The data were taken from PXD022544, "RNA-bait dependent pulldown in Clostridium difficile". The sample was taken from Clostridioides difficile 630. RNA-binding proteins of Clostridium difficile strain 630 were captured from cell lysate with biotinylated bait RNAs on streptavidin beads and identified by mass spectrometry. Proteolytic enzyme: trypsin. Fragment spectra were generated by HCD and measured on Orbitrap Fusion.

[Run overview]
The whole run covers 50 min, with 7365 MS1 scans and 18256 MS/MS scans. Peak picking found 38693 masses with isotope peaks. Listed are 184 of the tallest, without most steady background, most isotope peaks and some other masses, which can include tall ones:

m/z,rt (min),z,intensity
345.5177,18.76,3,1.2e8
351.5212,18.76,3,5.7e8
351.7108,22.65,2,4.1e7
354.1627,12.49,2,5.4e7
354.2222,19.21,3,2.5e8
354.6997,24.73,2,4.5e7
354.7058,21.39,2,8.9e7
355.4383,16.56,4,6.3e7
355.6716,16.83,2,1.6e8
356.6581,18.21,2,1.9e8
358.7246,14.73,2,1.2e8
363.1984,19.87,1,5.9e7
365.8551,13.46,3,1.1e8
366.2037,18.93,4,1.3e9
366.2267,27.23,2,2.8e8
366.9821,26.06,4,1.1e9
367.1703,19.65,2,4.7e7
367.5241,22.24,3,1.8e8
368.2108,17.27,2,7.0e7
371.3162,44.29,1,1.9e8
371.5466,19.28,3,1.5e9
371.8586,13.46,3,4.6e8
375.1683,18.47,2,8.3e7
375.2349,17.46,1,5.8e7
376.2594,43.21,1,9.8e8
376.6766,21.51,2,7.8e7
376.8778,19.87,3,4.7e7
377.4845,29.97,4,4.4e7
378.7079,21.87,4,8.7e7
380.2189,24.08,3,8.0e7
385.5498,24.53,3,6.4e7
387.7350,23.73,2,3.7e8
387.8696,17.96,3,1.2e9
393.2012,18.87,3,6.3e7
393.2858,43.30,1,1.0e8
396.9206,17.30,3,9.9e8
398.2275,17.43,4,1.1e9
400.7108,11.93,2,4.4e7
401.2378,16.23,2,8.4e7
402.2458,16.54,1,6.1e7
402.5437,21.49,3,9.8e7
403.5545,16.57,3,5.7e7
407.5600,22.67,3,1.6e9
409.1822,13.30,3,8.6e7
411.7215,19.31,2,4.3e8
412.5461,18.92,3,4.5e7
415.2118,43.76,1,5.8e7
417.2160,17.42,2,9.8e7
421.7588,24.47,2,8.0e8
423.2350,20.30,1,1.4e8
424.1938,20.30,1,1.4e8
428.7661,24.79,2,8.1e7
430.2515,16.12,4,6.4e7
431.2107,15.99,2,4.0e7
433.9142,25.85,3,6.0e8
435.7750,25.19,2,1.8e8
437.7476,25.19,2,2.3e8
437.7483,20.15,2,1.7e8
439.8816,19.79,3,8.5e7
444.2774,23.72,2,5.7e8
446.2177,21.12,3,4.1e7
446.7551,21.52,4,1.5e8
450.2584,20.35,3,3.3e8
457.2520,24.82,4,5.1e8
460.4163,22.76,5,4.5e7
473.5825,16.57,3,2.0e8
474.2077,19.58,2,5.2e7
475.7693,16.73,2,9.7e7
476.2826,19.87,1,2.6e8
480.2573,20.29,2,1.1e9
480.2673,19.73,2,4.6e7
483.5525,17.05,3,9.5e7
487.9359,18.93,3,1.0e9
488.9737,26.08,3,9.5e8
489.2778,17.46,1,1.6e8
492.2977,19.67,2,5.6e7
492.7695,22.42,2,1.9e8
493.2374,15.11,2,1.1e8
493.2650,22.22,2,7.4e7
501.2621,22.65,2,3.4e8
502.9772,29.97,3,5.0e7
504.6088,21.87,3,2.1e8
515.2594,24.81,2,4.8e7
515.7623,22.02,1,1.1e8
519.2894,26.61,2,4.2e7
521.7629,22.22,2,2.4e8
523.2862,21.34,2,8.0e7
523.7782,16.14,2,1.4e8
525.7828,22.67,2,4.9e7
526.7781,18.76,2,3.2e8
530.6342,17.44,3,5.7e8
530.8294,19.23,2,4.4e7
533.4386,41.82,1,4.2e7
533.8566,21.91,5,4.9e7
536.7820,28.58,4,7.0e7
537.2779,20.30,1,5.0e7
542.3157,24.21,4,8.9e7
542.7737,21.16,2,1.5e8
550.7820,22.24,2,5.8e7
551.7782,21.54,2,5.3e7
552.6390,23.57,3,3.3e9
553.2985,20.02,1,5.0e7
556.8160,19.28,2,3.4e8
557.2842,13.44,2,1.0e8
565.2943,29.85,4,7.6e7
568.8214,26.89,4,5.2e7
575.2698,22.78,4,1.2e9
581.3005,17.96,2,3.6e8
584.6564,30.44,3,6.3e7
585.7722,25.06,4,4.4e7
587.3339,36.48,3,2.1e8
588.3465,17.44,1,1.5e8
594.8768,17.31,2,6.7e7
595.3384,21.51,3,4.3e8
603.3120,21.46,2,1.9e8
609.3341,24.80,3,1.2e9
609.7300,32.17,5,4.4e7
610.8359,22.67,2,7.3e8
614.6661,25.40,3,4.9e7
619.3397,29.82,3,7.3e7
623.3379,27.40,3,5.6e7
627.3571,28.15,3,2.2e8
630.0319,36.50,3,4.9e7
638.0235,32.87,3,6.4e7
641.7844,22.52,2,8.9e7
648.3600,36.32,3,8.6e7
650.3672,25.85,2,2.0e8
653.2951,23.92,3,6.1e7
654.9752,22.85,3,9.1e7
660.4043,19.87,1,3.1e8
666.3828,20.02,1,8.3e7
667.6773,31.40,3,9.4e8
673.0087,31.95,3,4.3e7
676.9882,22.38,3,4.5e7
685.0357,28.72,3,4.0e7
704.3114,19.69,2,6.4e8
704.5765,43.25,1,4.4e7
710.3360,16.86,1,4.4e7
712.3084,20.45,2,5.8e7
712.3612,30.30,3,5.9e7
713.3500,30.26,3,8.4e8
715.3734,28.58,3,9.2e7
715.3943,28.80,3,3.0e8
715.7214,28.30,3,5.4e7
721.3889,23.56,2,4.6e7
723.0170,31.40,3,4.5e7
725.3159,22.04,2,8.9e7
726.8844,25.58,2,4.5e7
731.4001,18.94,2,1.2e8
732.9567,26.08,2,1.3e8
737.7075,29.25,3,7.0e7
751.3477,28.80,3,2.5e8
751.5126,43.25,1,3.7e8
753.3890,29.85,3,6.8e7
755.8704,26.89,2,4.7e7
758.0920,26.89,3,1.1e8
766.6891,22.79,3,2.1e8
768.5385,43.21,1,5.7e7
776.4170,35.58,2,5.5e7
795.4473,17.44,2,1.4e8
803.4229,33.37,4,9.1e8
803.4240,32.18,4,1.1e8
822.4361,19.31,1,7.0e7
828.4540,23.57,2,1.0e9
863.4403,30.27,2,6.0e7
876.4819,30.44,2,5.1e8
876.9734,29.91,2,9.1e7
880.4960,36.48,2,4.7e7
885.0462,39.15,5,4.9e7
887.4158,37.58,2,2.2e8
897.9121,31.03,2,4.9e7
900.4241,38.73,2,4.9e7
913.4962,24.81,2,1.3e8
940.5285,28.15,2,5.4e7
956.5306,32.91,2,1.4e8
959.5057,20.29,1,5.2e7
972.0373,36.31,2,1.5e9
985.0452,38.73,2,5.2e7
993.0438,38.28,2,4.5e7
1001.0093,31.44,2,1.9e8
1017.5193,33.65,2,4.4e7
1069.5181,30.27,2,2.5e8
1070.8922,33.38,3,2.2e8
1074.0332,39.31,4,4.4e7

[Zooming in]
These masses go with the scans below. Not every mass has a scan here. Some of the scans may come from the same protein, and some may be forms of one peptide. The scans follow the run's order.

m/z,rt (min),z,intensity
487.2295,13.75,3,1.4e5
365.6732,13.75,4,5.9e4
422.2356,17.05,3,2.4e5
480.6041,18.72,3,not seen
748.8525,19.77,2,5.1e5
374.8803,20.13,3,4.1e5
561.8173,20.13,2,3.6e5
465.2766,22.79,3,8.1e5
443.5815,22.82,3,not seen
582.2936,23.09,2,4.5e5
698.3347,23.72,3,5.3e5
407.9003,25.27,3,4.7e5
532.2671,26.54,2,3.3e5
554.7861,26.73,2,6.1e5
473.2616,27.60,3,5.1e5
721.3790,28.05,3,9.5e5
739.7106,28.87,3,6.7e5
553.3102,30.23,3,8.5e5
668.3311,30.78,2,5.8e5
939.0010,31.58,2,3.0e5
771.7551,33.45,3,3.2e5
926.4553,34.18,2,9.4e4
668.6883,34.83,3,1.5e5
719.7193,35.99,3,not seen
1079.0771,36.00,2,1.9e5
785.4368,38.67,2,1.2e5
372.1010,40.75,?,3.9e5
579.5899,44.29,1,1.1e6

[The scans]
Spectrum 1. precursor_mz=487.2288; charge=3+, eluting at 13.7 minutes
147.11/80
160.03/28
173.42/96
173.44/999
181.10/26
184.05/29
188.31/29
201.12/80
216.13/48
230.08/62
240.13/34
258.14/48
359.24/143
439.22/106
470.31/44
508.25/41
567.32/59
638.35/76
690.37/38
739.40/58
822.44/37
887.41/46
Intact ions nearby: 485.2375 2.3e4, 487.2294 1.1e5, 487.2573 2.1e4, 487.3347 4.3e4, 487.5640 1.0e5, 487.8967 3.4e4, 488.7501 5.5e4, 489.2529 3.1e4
Peaks accounted for:
147.11	y1 +K
439.22	y3 +YE
567.32	y4 +K
638.35	y5 +A
739.40	y6 +T
508.25	y8^2 +EM[Oxidation]
216.13	b2 +SK
258.14	y2-18
ID: SKNDEM[Oxidation]TAKYEK, high
From: Chaperone protein ClpB (clpB, Q187Y8)

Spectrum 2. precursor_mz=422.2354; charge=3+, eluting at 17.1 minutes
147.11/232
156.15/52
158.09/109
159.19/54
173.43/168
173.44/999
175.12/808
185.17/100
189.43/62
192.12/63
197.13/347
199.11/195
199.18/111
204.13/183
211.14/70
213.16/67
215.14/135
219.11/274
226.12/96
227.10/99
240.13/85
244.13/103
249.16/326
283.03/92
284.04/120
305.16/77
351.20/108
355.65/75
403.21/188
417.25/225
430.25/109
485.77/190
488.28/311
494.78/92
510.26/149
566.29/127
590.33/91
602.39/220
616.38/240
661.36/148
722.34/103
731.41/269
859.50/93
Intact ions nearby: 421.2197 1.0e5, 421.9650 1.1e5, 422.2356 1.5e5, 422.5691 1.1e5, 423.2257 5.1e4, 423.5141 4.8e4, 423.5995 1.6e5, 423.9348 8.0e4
Peaks accounted for:
175.12	y1 +R
417.25	y3 +LE
488.28	y4 +A
616.38	y5 +K
731.41	y6 +D
859.50	y7 +K
430.25	y7^2
494.78	y8^2 +E
158.09	y1-17
485.77	y8-18^2
249.16	a2
ID: YIEKDKALER, high
From: Chaperone protein ClpB (clpB, Q187Y8)

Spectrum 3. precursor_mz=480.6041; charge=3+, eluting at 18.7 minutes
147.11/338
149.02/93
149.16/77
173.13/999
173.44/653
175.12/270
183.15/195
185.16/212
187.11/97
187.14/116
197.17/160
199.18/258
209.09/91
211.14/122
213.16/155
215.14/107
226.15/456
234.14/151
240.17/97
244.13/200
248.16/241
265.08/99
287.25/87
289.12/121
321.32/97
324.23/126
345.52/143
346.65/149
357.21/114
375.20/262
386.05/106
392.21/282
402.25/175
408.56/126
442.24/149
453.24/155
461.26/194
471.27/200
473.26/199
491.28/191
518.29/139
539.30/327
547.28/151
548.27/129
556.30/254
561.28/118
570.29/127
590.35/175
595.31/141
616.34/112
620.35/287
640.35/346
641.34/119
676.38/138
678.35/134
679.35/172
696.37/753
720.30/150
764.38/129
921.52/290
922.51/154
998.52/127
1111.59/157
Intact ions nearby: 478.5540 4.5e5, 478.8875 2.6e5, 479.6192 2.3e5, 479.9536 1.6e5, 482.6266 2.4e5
Peaks accounted for:
175.12	y1 +R
402.25	y3 +NL
539.30	y4 +H
640.35	y5 +T
442.24	y7^2 +DK
998.52	y8 +D
1111.59	y9 +L
556.30	y9^2
620.35	y10^2 +K
547.28	y9-18^2
392.21	b7-17^2
173.13	a2
357.21	KLD internal
ID: SIKLDDKTHNLR, high
From: MrfA-like Zn-binding domain-containing protein (CD630_31500, Q184Z0)

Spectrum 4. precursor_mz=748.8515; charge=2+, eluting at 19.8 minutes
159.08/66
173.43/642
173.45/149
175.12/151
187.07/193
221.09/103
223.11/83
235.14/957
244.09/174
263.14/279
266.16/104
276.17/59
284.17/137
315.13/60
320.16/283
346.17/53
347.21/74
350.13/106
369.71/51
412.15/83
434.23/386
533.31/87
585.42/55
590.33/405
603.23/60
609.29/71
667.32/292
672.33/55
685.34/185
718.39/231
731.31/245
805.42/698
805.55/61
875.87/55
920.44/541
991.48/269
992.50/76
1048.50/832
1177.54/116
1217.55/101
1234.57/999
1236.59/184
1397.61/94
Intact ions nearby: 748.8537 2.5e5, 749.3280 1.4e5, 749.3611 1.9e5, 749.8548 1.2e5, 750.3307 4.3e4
Peaks accounted for:
175.12	y1 +R
276.17	y2 +T
347.21	y3 +A
434.23	y4 +S
533.31	y5 +V
590.33	y6 +G
718.39	y7 +Q
805.42	y8 +S
920.44	y9 +D
991.48	y10 +A
1048.50	y11 +G
1177.54	y12 +E
1234.57	y13 +G
1397.61	y14 +Y
263.14	b2 +VY
320.16	b3 +G
1217.55	y13-17
235.14	a2
159.08	SA internal
187.07	GE internal
221.09	YG internal
244.09	GEG internal
315.13	GEGA internal
350.13	YGE internal
ID: VYGEGADSQGVSATR, high
From: Chaperone protein ClpB (clpB, Q187Y8)

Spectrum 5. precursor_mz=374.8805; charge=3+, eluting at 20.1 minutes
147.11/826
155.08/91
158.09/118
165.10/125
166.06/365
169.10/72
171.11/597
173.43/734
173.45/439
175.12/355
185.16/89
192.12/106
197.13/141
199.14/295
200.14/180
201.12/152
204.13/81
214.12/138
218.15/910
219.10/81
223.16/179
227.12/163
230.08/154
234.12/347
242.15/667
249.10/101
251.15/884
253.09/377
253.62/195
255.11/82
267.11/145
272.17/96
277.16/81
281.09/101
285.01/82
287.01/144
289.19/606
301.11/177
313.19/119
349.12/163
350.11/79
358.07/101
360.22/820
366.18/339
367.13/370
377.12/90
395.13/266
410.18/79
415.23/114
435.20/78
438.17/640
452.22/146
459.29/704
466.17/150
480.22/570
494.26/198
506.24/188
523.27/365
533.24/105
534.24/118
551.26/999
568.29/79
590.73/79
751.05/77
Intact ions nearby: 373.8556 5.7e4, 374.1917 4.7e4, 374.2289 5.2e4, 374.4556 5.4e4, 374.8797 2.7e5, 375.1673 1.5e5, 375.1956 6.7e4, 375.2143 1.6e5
Peaks accounted for:
147.11	y1 +K
218.15	y2 +A
289.19	y3 +A
360.22	y4 +A
459.29	y5 +V
251.15	b2 +IH
366.18	b3 +D
480.22	b4 +N
551.26	b5 +A
200.14	y2-18
201.12	y2-17
534.24	b5-17
223.16	a2
452.22	a4
171.11	VA internal
214.12	AAA internal
230.08	DN internal
242.15	VAA internal
253.09	HD internal
301.11	DNA internal
313.19	VAAA internal
367.13	HDN internal
438.17	HDNA internal
ID: IHDNAIVAAAK, high
From: Chaperone protein ClpB (clpB, Q187Y8)

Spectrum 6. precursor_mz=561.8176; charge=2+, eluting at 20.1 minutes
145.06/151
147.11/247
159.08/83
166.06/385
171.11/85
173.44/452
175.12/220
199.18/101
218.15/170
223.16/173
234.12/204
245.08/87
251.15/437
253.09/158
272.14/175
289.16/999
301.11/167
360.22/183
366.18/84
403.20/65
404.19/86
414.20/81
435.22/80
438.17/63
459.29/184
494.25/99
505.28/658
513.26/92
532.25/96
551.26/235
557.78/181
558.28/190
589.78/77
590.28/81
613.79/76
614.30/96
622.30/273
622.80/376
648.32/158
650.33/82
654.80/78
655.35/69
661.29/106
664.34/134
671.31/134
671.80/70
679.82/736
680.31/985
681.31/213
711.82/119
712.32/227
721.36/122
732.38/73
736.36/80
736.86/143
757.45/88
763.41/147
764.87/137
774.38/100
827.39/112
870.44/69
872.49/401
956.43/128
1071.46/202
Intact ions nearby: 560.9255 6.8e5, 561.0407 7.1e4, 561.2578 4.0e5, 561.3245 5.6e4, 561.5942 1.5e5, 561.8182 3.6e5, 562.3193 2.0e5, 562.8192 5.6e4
The same neutral mass as scan 5, in a different charge state and at about the same time. The peaks in common include that scan's b2, b3, b5, y1, y2, y4 and y5.
Peaks accounted for:
147.11	y1 +K
218.15	y2 +A
360.22	y4 +AA
459.29	y5 +V
757.45	y8 +NAI
872.49	y9 +D
505.28	y10^2 +H
251.15	b2 +IH
366.18	b3 +D
551.26	b5 +NA
664.34	b6 +I
763.41	b7 +V
223.16	a2
301.11	DNA internal
414.20	DNAI internal
438.17	HDNA internal
ID: IHDNAIVAAAK, high
From: Chaperone protein ClpB (clpB, Q187Y8)

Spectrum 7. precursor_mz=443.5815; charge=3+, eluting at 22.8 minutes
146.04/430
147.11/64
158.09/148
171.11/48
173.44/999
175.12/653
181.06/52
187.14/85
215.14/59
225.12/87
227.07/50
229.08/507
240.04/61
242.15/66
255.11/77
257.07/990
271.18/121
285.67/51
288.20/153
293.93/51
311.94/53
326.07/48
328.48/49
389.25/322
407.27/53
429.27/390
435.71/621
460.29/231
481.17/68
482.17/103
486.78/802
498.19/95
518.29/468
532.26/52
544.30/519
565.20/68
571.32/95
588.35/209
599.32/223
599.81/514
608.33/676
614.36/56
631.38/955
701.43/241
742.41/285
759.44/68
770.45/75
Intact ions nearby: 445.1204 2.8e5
Peaks accounted for:
175.12	y1 +R
288.20	y2 +L
389.25	y3 +T
460.29	y4 +A
588.35	y5 +Q
701.43	y6 +L
429.27	y7^2 +R
486.78	y8^2 +D
544.30	y9^2 +D
608.33	y10^2 +Q
242.15	b2 +IQ
158.09	y1-17
271.18	y2-17
571.32	y5-17
285.67	y5-18^2
599.32	y10-18^2
599.81	y10-17^2
225.12	b2-17
187.14	TL-28 internal
215.14	TL internal
ID: IQDDRLQATLR, high
From: MrfA-like Zn-binding domain-containing protein (CD630_31500, Q184Z0)

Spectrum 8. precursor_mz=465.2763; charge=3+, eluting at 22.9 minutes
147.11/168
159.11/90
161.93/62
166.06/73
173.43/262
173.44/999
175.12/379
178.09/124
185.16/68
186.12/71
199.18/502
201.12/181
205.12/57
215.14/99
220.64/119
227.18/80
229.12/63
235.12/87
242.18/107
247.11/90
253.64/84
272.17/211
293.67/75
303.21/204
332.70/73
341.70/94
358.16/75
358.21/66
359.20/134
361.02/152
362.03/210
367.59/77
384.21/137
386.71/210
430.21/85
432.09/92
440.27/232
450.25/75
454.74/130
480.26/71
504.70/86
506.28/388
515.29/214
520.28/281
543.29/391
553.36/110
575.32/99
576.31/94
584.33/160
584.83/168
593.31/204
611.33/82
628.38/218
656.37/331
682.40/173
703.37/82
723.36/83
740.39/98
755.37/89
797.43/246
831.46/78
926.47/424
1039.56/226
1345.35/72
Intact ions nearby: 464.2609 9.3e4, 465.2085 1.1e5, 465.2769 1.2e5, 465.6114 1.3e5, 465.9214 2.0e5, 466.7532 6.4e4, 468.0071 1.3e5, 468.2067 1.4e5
Peaks accounted for:
175.12	y1 +R
303.21	y2 +K
440.27	y3 +H
220.64	y3^2
553.36	y4 +L
682.40	y5 +E
341.70	y5^2
797.43	y6 +D
926.47	y7 +E
1039.56	y8 +L
520.28	y8^2
584.33	y9^2 +K
227.18	b2 +LL
332.70	y5-18^2
454.74	y7-18^2
575.32	y9-18^2
199.18	a2
358.16	LED internal
584.83	y9^2 iso1
ID: LLKLEDELHKR, high
From: Chaperone protein ClpB (clpB, Q187Y8)

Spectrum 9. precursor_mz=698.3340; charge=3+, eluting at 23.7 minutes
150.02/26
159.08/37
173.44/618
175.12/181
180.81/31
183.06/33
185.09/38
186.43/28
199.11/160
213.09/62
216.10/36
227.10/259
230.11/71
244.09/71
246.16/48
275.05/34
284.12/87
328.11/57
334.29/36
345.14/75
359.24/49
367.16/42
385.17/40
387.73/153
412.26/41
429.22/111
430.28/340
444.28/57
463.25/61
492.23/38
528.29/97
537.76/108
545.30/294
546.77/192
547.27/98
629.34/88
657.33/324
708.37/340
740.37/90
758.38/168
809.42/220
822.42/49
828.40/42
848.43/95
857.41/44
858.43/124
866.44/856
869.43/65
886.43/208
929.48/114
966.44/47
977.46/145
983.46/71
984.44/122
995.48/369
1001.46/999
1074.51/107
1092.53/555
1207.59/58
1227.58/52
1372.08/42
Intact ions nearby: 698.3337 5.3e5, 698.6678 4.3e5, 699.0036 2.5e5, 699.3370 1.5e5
Peaks accounted for:
175.12	y1 +R
246.16	y2 +A
359.24	y3 +L
430.28	y4 +A
545.30	y5 +D
708.37	y6 +Y
809.42	y7 +T
866.44	y8 +G
995.48	y9 +E
1092.53	y10 +P
546.77	y10^2
429.22	b4
528.29	b5 +V
657.33	b6 +E
758.38	b7 +T
886.43	b8 +Q
1001.46	b9 +D
848.43	y8-18
977.46	y9-18
1074.51	y10-18
537.76	y10-18^2
740.37	b7-18
983.46	b9-18
984.44	b9-17
492.23	b9-18^2
629.34	a6
159.08	GT internal
185.09	DP-28 internal
199.11	PE-28 internal
213.09	DP internal
227.10	PE internal
230.11	TQ internal
244.09	QD internal
284.12	PEG internal
345.14	TQD internal
385.17	PEGT internal
ID: GSQRVETQDPEGTYDALAR, high
From: Chaperone protein ClpB (clpB, Q187Y8)

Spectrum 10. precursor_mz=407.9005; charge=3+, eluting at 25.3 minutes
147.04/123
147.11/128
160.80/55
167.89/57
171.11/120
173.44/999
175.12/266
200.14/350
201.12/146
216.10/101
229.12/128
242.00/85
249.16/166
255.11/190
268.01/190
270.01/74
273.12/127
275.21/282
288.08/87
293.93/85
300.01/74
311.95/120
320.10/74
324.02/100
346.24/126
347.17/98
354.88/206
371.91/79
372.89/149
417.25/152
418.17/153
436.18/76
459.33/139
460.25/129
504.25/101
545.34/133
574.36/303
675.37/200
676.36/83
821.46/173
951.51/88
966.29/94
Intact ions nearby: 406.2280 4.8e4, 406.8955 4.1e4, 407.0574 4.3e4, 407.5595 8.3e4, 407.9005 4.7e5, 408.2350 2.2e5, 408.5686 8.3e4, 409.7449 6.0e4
Peaks accounted for:
147.11	y1 +K
275.21	y2 +K
346.24	y3 +A
459.33	y4 +L
574.36	y5 +D
436.18	b4
418.17	b4-18
ID: YGTNLVDLAKK, fairly high
From: Chaperone protein ClpB (clpB, Q187Y8)

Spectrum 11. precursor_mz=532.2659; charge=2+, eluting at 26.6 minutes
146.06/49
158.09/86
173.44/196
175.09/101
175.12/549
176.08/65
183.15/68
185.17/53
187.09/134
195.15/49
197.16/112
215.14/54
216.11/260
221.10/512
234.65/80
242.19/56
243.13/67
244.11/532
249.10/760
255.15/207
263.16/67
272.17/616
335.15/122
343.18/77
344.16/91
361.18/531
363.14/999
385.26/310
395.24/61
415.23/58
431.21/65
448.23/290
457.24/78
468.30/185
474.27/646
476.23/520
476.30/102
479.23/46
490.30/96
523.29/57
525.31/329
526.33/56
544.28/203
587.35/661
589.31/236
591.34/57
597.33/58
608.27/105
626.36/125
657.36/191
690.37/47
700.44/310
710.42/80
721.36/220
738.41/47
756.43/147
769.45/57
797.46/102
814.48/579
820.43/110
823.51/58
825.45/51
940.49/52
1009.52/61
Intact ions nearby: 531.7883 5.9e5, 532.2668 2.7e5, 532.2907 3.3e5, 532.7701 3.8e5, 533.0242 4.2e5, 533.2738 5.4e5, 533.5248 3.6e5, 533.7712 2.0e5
Peaks accounted for:
479.23	y4
608.27	y5 +E
721.36	y6 +L
361.18	y6^2
820.43	y7 +V
244.11	b2 +GW
343.18	b3 +V
415.23	y4-64
657.36	y6-64
756.43	y7-64
216.11	a2
ID: GWVLENM[Oxidation]AK, fairly high
From: Trans-homoaconitate synthase (aksA, Q18A29)

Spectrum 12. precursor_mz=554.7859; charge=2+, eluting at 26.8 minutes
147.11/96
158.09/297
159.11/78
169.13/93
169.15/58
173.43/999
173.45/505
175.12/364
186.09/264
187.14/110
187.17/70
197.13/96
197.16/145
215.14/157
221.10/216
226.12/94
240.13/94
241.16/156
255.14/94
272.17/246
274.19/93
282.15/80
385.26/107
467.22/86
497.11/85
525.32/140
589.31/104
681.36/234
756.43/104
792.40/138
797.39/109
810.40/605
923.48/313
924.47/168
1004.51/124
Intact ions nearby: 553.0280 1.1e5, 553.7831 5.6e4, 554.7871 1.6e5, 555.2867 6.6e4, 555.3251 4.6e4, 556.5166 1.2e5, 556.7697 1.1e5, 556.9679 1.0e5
Peaks accounted for:
175.12	y1 +R
467.22	y3 +YE
681.36	y5 +TL
810.40	y6 +E
923.48	y7 +I
186.09	b2 +NA
282.15	b3-17
158.09	a2
ID: NAIETLYER, high
From: Trans-homoaconitate synthase (aksA, Q18A29)

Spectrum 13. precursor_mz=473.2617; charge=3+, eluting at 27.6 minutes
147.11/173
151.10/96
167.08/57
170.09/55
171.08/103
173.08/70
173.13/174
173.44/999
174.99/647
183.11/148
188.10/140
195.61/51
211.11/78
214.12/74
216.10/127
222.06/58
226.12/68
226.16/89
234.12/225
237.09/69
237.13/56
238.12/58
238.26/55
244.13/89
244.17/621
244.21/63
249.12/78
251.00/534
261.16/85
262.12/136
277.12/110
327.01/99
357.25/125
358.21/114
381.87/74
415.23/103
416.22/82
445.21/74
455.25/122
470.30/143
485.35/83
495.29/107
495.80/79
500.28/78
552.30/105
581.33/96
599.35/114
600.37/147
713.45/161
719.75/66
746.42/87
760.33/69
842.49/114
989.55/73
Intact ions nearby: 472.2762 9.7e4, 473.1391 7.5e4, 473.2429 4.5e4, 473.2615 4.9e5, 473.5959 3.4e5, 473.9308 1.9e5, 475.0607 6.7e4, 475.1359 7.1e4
Peaks accounted for:
147.11	y1 +K
244.17	y2 +P
357.25	y3 +L
485.35	y4 +K
600.37	y5 +D
713.45	y6 +I
842.49	y7 +E
989.55	y8 +F
495.29	y8^2
552.30	y9^2 +N
216.10	b2 +NT
226.16	y2-18
188.10	a2
470.30	IDKL internal
ID: NTVNFEIDKLPK, high
From: Chaperone protein ClpB (clpB, Q187Y8)

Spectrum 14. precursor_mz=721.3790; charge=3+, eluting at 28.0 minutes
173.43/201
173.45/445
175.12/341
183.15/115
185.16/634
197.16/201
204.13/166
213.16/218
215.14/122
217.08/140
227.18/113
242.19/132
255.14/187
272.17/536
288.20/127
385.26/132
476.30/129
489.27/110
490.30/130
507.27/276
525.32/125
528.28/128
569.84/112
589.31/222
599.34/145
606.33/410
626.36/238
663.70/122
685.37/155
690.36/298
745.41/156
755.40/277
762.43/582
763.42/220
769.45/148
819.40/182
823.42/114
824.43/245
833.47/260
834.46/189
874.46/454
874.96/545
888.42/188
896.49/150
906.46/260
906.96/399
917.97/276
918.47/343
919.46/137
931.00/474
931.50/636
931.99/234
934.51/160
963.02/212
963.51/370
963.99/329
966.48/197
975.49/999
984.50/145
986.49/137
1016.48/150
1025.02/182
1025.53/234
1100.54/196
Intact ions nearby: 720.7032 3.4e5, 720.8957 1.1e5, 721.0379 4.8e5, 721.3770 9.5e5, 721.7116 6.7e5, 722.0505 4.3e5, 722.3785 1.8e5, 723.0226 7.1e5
Peaks accounted for:
175.12	y1 +R
507.27	y4 +FAN
606.33	y5 +V
762.43	y7 +GV
833.47	y8 +A
934.51	y9 +T
917.97	y17^2
975.49	y18^2 +D
1025.02	y19^2 +V
213.16	b2 +IV
1100.54	b10
589.31	y5-17
745.41	y7-17
966.48	y18-18^2
896.49	b8-18
185.16	a2
918.47	y17^2 iso1
ID: IVDTTLRDGEQTAGVVFANR, high
From: Trans-homoaconitate synthase (aksA, Q18A29)

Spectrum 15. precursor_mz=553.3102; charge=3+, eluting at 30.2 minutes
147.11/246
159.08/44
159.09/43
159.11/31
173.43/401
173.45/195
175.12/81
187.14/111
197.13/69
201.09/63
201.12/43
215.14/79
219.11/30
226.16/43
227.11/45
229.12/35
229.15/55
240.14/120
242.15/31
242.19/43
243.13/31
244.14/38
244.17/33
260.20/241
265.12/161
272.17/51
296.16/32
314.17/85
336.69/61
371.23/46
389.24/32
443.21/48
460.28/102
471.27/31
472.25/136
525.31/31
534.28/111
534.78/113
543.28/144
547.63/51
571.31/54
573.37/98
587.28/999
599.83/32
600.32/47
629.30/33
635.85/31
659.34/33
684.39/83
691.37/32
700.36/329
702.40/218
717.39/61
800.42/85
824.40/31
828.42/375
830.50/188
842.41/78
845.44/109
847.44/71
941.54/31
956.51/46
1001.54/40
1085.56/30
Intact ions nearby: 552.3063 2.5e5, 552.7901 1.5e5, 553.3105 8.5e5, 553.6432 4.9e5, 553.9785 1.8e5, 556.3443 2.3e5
Peaks accounted for:
147.11	y1 +K
260.20	y2 +L
389.24	y3 +E
460.28	y4 +A
702.40	y6 +EI
830.50	y7 +K
244.14	b2 +SR
472.25	b4 +LD
587.28	b5 +D
700.36	b6 +I
828.42	b7 +Q
956.51	b8 +K
1085.56	b9 +E
543.28	b9^2
599.83	b10^2 +I
242.19	y2-18
371.23	y3-18
684.39	y6-18
941.54	y8-17
227.11	b2-17
534.28	b9-18^2
800.42	a7
547.63	prec-17^3
201.09	AE internal
201.12	LD-28 internal
215.14	EI-28 internal
229.12	LD internal
242.15	IQ internal
243.13	EI internal
296.16	EIA-18 internal
314.17	EIA internal
443.21	EIAE internal
534.78	b9-18^2 iso1
600.32	b10^2 iso1
ID: SRLDDIQKEIAELK, high
From: Chaperone protein ClpB (clpB, Q187Y8)

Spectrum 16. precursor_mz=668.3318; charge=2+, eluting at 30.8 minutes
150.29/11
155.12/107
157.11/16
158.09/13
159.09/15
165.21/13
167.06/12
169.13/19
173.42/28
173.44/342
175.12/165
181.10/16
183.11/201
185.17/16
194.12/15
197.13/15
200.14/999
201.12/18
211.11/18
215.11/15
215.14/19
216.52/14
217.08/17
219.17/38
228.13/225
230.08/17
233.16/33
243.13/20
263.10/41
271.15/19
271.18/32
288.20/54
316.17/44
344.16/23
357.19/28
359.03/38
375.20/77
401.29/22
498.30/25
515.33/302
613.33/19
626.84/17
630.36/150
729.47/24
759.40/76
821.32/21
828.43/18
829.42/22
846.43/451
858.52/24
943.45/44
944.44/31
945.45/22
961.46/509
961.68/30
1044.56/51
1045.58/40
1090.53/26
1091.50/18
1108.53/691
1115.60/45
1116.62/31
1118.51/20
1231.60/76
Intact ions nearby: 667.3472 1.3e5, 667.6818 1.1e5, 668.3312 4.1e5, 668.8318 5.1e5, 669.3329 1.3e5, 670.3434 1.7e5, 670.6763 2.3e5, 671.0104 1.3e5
Peaks accounted for:
175.12	y1 +R
288.20	y2 +I
401.29	y3 +I
515.33	y4 +N
630.36	y5 +D
759.40	y6 +E
846.43	y7 +S
961.46	y8 +D
1108.53	y9 +F
228.13	b2 +NL
375.20	b3 +F
821.32	b7
157.11	y1-18
158.09	y1-17
271.18	y2-17
498.30	y4-17
613.33	y5-17
943.45	y8-18
944.44	y8-17
1091.50	y9-17
211.11	b2-17
357.19	b3-18
200.14	a2
217.08	SE internal
230.08	DN internal
263.10	FD internal
ID: NLFDSEDNIIR, high
From: Chaperone protein ClpB (clpB, Q187Y8)

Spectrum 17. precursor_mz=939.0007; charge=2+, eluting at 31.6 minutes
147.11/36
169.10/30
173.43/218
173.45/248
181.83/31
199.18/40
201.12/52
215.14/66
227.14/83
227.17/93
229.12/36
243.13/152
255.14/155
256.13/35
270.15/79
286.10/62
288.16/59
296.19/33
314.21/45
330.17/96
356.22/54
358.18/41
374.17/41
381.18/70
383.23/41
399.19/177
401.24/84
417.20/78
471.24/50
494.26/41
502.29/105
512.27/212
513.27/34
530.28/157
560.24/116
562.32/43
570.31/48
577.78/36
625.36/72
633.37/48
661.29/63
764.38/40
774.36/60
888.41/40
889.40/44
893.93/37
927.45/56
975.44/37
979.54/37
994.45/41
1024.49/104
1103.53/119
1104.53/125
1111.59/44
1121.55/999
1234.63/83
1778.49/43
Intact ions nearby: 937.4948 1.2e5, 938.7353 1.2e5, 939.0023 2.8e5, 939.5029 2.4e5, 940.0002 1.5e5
Peaks accounted for:
147.11	y1 +K
562.32	y5
764.38	y7 +SD
927.45	y8 +Y
1024.49	y9 +P
1121.55	y10 +P
1234.63	y11 +I
243.13	b2 +IE
330.17	b3 +S
417.20	b4 +S
530.28	b5 +I
1103.53	y10-18
1104.53	y10-17
399.19	b4-18
512.27	b5-18
625.36	b6-18
215.14	a2
502.29	a5
199.18	II-28 internal
201.12	SI internal
227.17	II internal
270.15	SSI-18 internal
288.16	SSI internal
358.18	PPY internal
401.24	SSII internal
560.24	PPYSD internal
ID: IESSIIIPPYSDTLNSK, high
From: MrfA-like Zn-binding domain-containing protein (CD630_31500, Q184Z0)

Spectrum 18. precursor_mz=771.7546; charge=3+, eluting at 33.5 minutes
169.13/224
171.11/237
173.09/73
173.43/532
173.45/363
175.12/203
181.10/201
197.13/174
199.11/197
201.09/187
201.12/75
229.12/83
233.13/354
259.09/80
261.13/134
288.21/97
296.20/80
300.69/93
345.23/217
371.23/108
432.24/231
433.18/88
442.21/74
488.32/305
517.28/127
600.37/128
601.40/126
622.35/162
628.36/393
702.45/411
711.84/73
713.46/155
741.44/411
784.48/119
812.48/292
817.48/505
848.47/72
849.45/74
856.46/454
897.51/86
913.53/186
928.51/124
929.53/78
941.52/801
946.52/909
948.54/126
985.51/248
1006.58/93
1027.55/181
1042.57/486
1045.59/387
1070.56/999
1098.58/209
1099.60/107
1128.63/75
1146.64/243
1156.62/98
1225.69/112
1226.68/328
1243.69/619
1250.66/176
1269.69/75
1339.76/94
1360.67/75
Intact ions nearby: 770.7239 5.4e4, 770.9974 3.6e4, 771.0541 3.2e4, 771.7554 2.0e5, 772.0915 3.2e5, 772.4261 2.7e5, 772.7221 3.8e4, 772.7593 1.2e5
Peaks accounted for:
175.12	y1 +R
288.21	y2 +L
488.32	y4 +SI
601.40	y5 +I
702.45	y6 +T
817.48	y7 +D
946.52	y8 +E
1045.59	y9 +V
1146.64	y10 +T
1243.69	y11 +P
622.35	y11^2
432.24	b3 +RFQ
628.36	b5 +PV
741.44	b6 +I
371.23	b6^2
812.48	b7 +A
941.52	b8 +E
1070.56	b9 +E
928.51	y8-18
1128.63	y10-18
1225.69	y11-18
1226.68	y11-17
1250.66	b11-18
600.37	a5
913.53	a8
1042.57	a9
169.13	PV-28 internal
171.11	PT-28 internal
173.09	AE-28 internal
181.10	PT-18 internal
197.13	PV internal
199.11	PT internal
201.09	AE internal
201.12	TV internal
229.12	VE internal
259.09	EE internal
ID: RFQPVIAEEPTVEDTISILR, high
From: Chaperone protein ClpB (clpB, Q187Y8)

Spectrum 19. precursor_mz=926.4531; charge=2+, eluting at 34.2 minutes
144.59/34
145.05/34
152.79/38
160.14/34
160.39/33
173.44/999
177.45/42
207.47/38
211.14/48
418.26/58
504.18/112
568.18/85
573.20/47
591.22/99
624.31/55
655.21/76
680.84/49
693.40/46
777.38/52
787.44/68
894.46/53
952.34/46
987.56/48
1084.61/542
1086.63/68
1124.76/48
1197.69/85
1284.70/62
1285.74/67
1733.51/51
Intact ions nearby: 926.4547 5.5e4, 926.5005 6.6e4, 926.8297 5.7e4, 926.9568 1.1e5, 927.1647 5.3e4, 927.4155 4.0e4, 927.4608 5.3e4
Peaks accounted for:
787.44	y7
987.56	y9 +SI
1084.61	y10 +P
1197.69	y11 +L
568.18	b5
655.21	b6 +S
504.18	b5-64
591.22	b6-64
ID: [Gln->pyro-Glu]-QGM[Oxidation]HDSLPSILNSALNR, fairly high
From: MrfA-like Zn-binding domain-containing protein (CD630_31500, Q184Z0)

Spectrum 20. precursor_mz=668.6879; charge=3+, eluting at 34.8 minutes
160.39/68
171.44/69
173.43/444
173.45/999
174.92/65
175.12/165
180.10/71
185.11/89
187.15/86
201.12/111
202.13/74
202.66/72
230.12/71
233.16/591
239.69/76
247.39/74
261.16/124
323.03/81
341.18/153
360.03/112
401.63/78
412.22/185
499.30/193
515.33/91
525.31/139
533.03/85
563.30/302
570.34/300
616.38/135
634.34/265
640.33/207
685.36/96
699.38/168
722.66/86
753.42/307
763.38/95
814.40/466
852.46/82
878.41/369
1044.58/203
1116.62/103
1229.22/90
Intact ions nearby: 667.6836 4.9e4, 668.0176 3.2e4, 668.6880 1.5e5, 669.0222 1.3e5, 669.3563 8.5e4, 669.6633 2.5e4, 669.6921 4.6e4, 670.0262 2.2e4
Peaks accounted for:
175.12	y1 +R
563.30	y5
634.34	y6 +A
763.38	y7 +E
878.41	y8 +D
261.16	b2 +FL
499.30	y5-64
570.34	y6-64
814.40	y8-64
233.16	a2
341.18	PDK internal
412.22	PDKA internal
525.31	PDKAI internal
640.33	PDKAID internal
ID: FLPDKAIDLIDEAGAM[Oxidation]IR, fairly high
From: Chaperone protein ClpB (clpB, Q187Y8)

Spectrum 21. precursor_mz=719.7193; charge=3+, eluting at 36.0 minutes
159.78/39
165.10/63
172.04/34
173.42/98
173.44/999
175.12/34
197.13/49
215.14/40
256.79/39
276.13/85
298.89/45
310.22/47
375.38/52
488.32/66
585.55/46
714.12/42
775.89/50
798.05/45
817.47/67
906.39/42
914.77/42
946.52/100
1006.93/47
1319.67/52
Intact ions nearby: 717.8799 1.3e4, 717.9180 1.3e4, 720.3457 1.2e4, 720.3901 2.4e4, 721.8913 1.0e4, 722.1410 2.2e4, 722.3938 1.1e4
Compared with scan 18, this peptide measures about 156.11 Da lighter. Shared peaks include that scan's y1, y4, y7 and y8. Moved by the same mass: scan 18's b3 to 276.13 (b2 here).
Peaks accounted for:
175.12	y1 +R
488.32	y4 +SIL
817.47	y7 +DTI
946.52	y8 +E
276.13	b2 +FQ
ID: FQPVIAEEPTVEDTISILR, fairly high
From: Chaperone protein ClpB (clpB, Q187Y8)

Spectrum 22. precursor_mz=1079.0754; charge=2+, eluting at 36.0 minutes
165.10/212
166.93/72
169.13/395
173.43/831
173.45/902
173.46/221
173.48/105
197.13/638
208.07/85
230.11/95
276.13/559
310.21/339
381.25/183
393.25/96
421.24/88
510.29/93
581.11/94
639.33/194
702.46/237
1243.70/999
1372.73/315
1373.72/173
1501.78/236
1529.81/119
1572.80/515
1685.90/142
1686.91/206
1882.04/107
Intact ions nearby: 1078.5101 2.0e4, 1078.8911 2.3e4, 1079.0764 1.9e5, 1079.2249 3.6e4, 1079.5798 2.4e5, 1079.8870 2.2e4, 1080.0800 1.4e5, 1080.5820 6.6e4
Against scan 18, the neutral mass is about 156.11 Da lighter. Recurring here: scan 18's y6 and y11. Moved by the same mass: that scan's b3 to 276.13 (b2 here).
Peaks accounted for:
702.46	y6
1243.70	y11
1372.73	y12 +E
1501.78	y13 +E
1572.80	y14 +A
1685.90	y15 +I
1882.04	y17 +PV
276.13	b2 +FQ
310.21	PVI internal
381.25	PVIA internal
639.33	PVIAEE internal
1686.91	y15 iso1
ID: FQPVIAEEPTVEDTISILR, fairly high
From: Chaperone protein ClpB (clpB, Q187Y8)

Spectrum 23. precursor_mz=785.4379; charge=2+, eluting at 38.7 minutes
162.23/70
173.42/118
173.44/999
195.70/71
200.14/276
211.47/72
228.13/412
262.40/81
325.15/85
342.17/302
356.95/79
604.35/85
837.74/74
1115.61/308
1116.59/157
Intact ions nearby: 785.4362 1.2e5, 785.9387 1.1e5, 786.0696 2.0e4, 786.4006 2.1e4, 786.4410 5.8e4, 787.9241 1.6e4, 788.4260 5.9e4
Peaks accounted for:
604.35	y5
1115.61	y10
228.13	b2 +NL
342.17	b3 +N
325.15	b3-17
200.14	a2
ID: NLNIPLSDVLSAWK, fairly high
From: DNA replication protein DnaD/DnaB (dnaD, Q181Q4)

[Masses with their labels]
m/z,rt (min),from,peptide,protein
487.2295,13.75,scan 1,SKNDEM[Oxidation]TAKYEK,clpB
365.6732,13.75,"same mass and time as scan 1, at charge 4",SKNDEM[Oxidation]TAKYEK,clpB
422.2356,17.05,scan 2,YIEKDKALER,clpB
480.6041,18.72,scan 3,SIKLDDKTHNLR,MrfA-like Zn-binding domain-containing protein (Q184Z0)
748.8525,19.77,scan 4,VYGEGADSQGVSATR,clpB
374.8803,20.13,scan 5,IHDNAIVAAAK,clpB
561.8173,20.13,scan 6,IHDNAIVAAAK,clpB
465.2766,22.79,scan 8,LLKLEDELHKR,clpB
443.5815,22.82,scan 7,IQDDRLQATLR,MrfA-like Zn-binding domain-containing protein (Q184Z0)
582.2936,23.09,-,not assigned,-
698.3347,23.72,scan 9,GSQRVETQDPEGTYDALAR,clpB
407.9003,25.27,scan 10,YGTNLVDLAKK,clpB
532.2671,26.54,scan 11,GWVLENM[Oxidation]AK,aksA
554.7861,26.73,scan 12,NAIETLYER,aksA
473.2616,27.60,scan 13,NTVNFEIDKLPK,clpB
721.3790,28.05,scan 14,IVDTTLRDGEQTAGVVFANR,aksA
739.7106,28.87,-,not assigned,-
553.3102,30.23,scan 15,SRLDDIQKEIAELK,clpB
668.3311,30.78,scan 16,NLFDSEDNIIR,clpB
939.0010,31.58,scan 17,IESSIIIPPYSDTLNSK,MrfA-like Zn-binding domain-containing protein (Q184Z0)
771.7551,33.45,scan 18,RFQPVIAEEPTVEDTISILR,clpB
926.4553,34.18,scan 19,[Gln->pyro-Glu]-QGM[Oxidation]HDSLPSILNSALNR,MrfA-like Zn-binding domain-containing protein (Q184Z0)
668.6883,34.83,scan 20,FLPDKAIDLIDEAGAM[Oxidation]IR,clpB
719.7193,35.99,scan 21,FQPVIAEEPTVEDTISILR,clpB
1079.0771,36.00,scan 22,FQPVIAEEPTVEDTISILR,clpB
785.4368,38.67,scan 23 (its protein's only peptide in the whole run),NLNIPLSDVLSAWK,dnaD (rests on one peptide)
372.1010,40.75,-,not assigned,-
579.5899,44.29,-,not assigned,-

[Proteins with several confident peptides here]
- Scans 1, 2, 4, 5, 6, 8, 9, 10, 13, 15, 16, 18, 20, 21 and 22: 13 peptides of Chaperone protein ClpB (clpB, Q187Y8). These scans cover residues 62-88, 150-179, 327-356, 370-380, 390-407, 444-469, 566-576 and 628-638 of its 864 residues.
- Scans 3, 7, 17 and 19: 4 peptides of MrfA-like Zn-binding domain-containing protein (CD630_31500, Q184Z0). These scans cover residues 2-13, 48-58, 253-269 and 554-570 of its 637 residues.
- Scans 11, 12 and 14: 3 peptides of Trans-homoaconitate synthase (aksA, Q18A29). These scans cover residues 14-33, 119-127 and 185-193 of its 397 residues.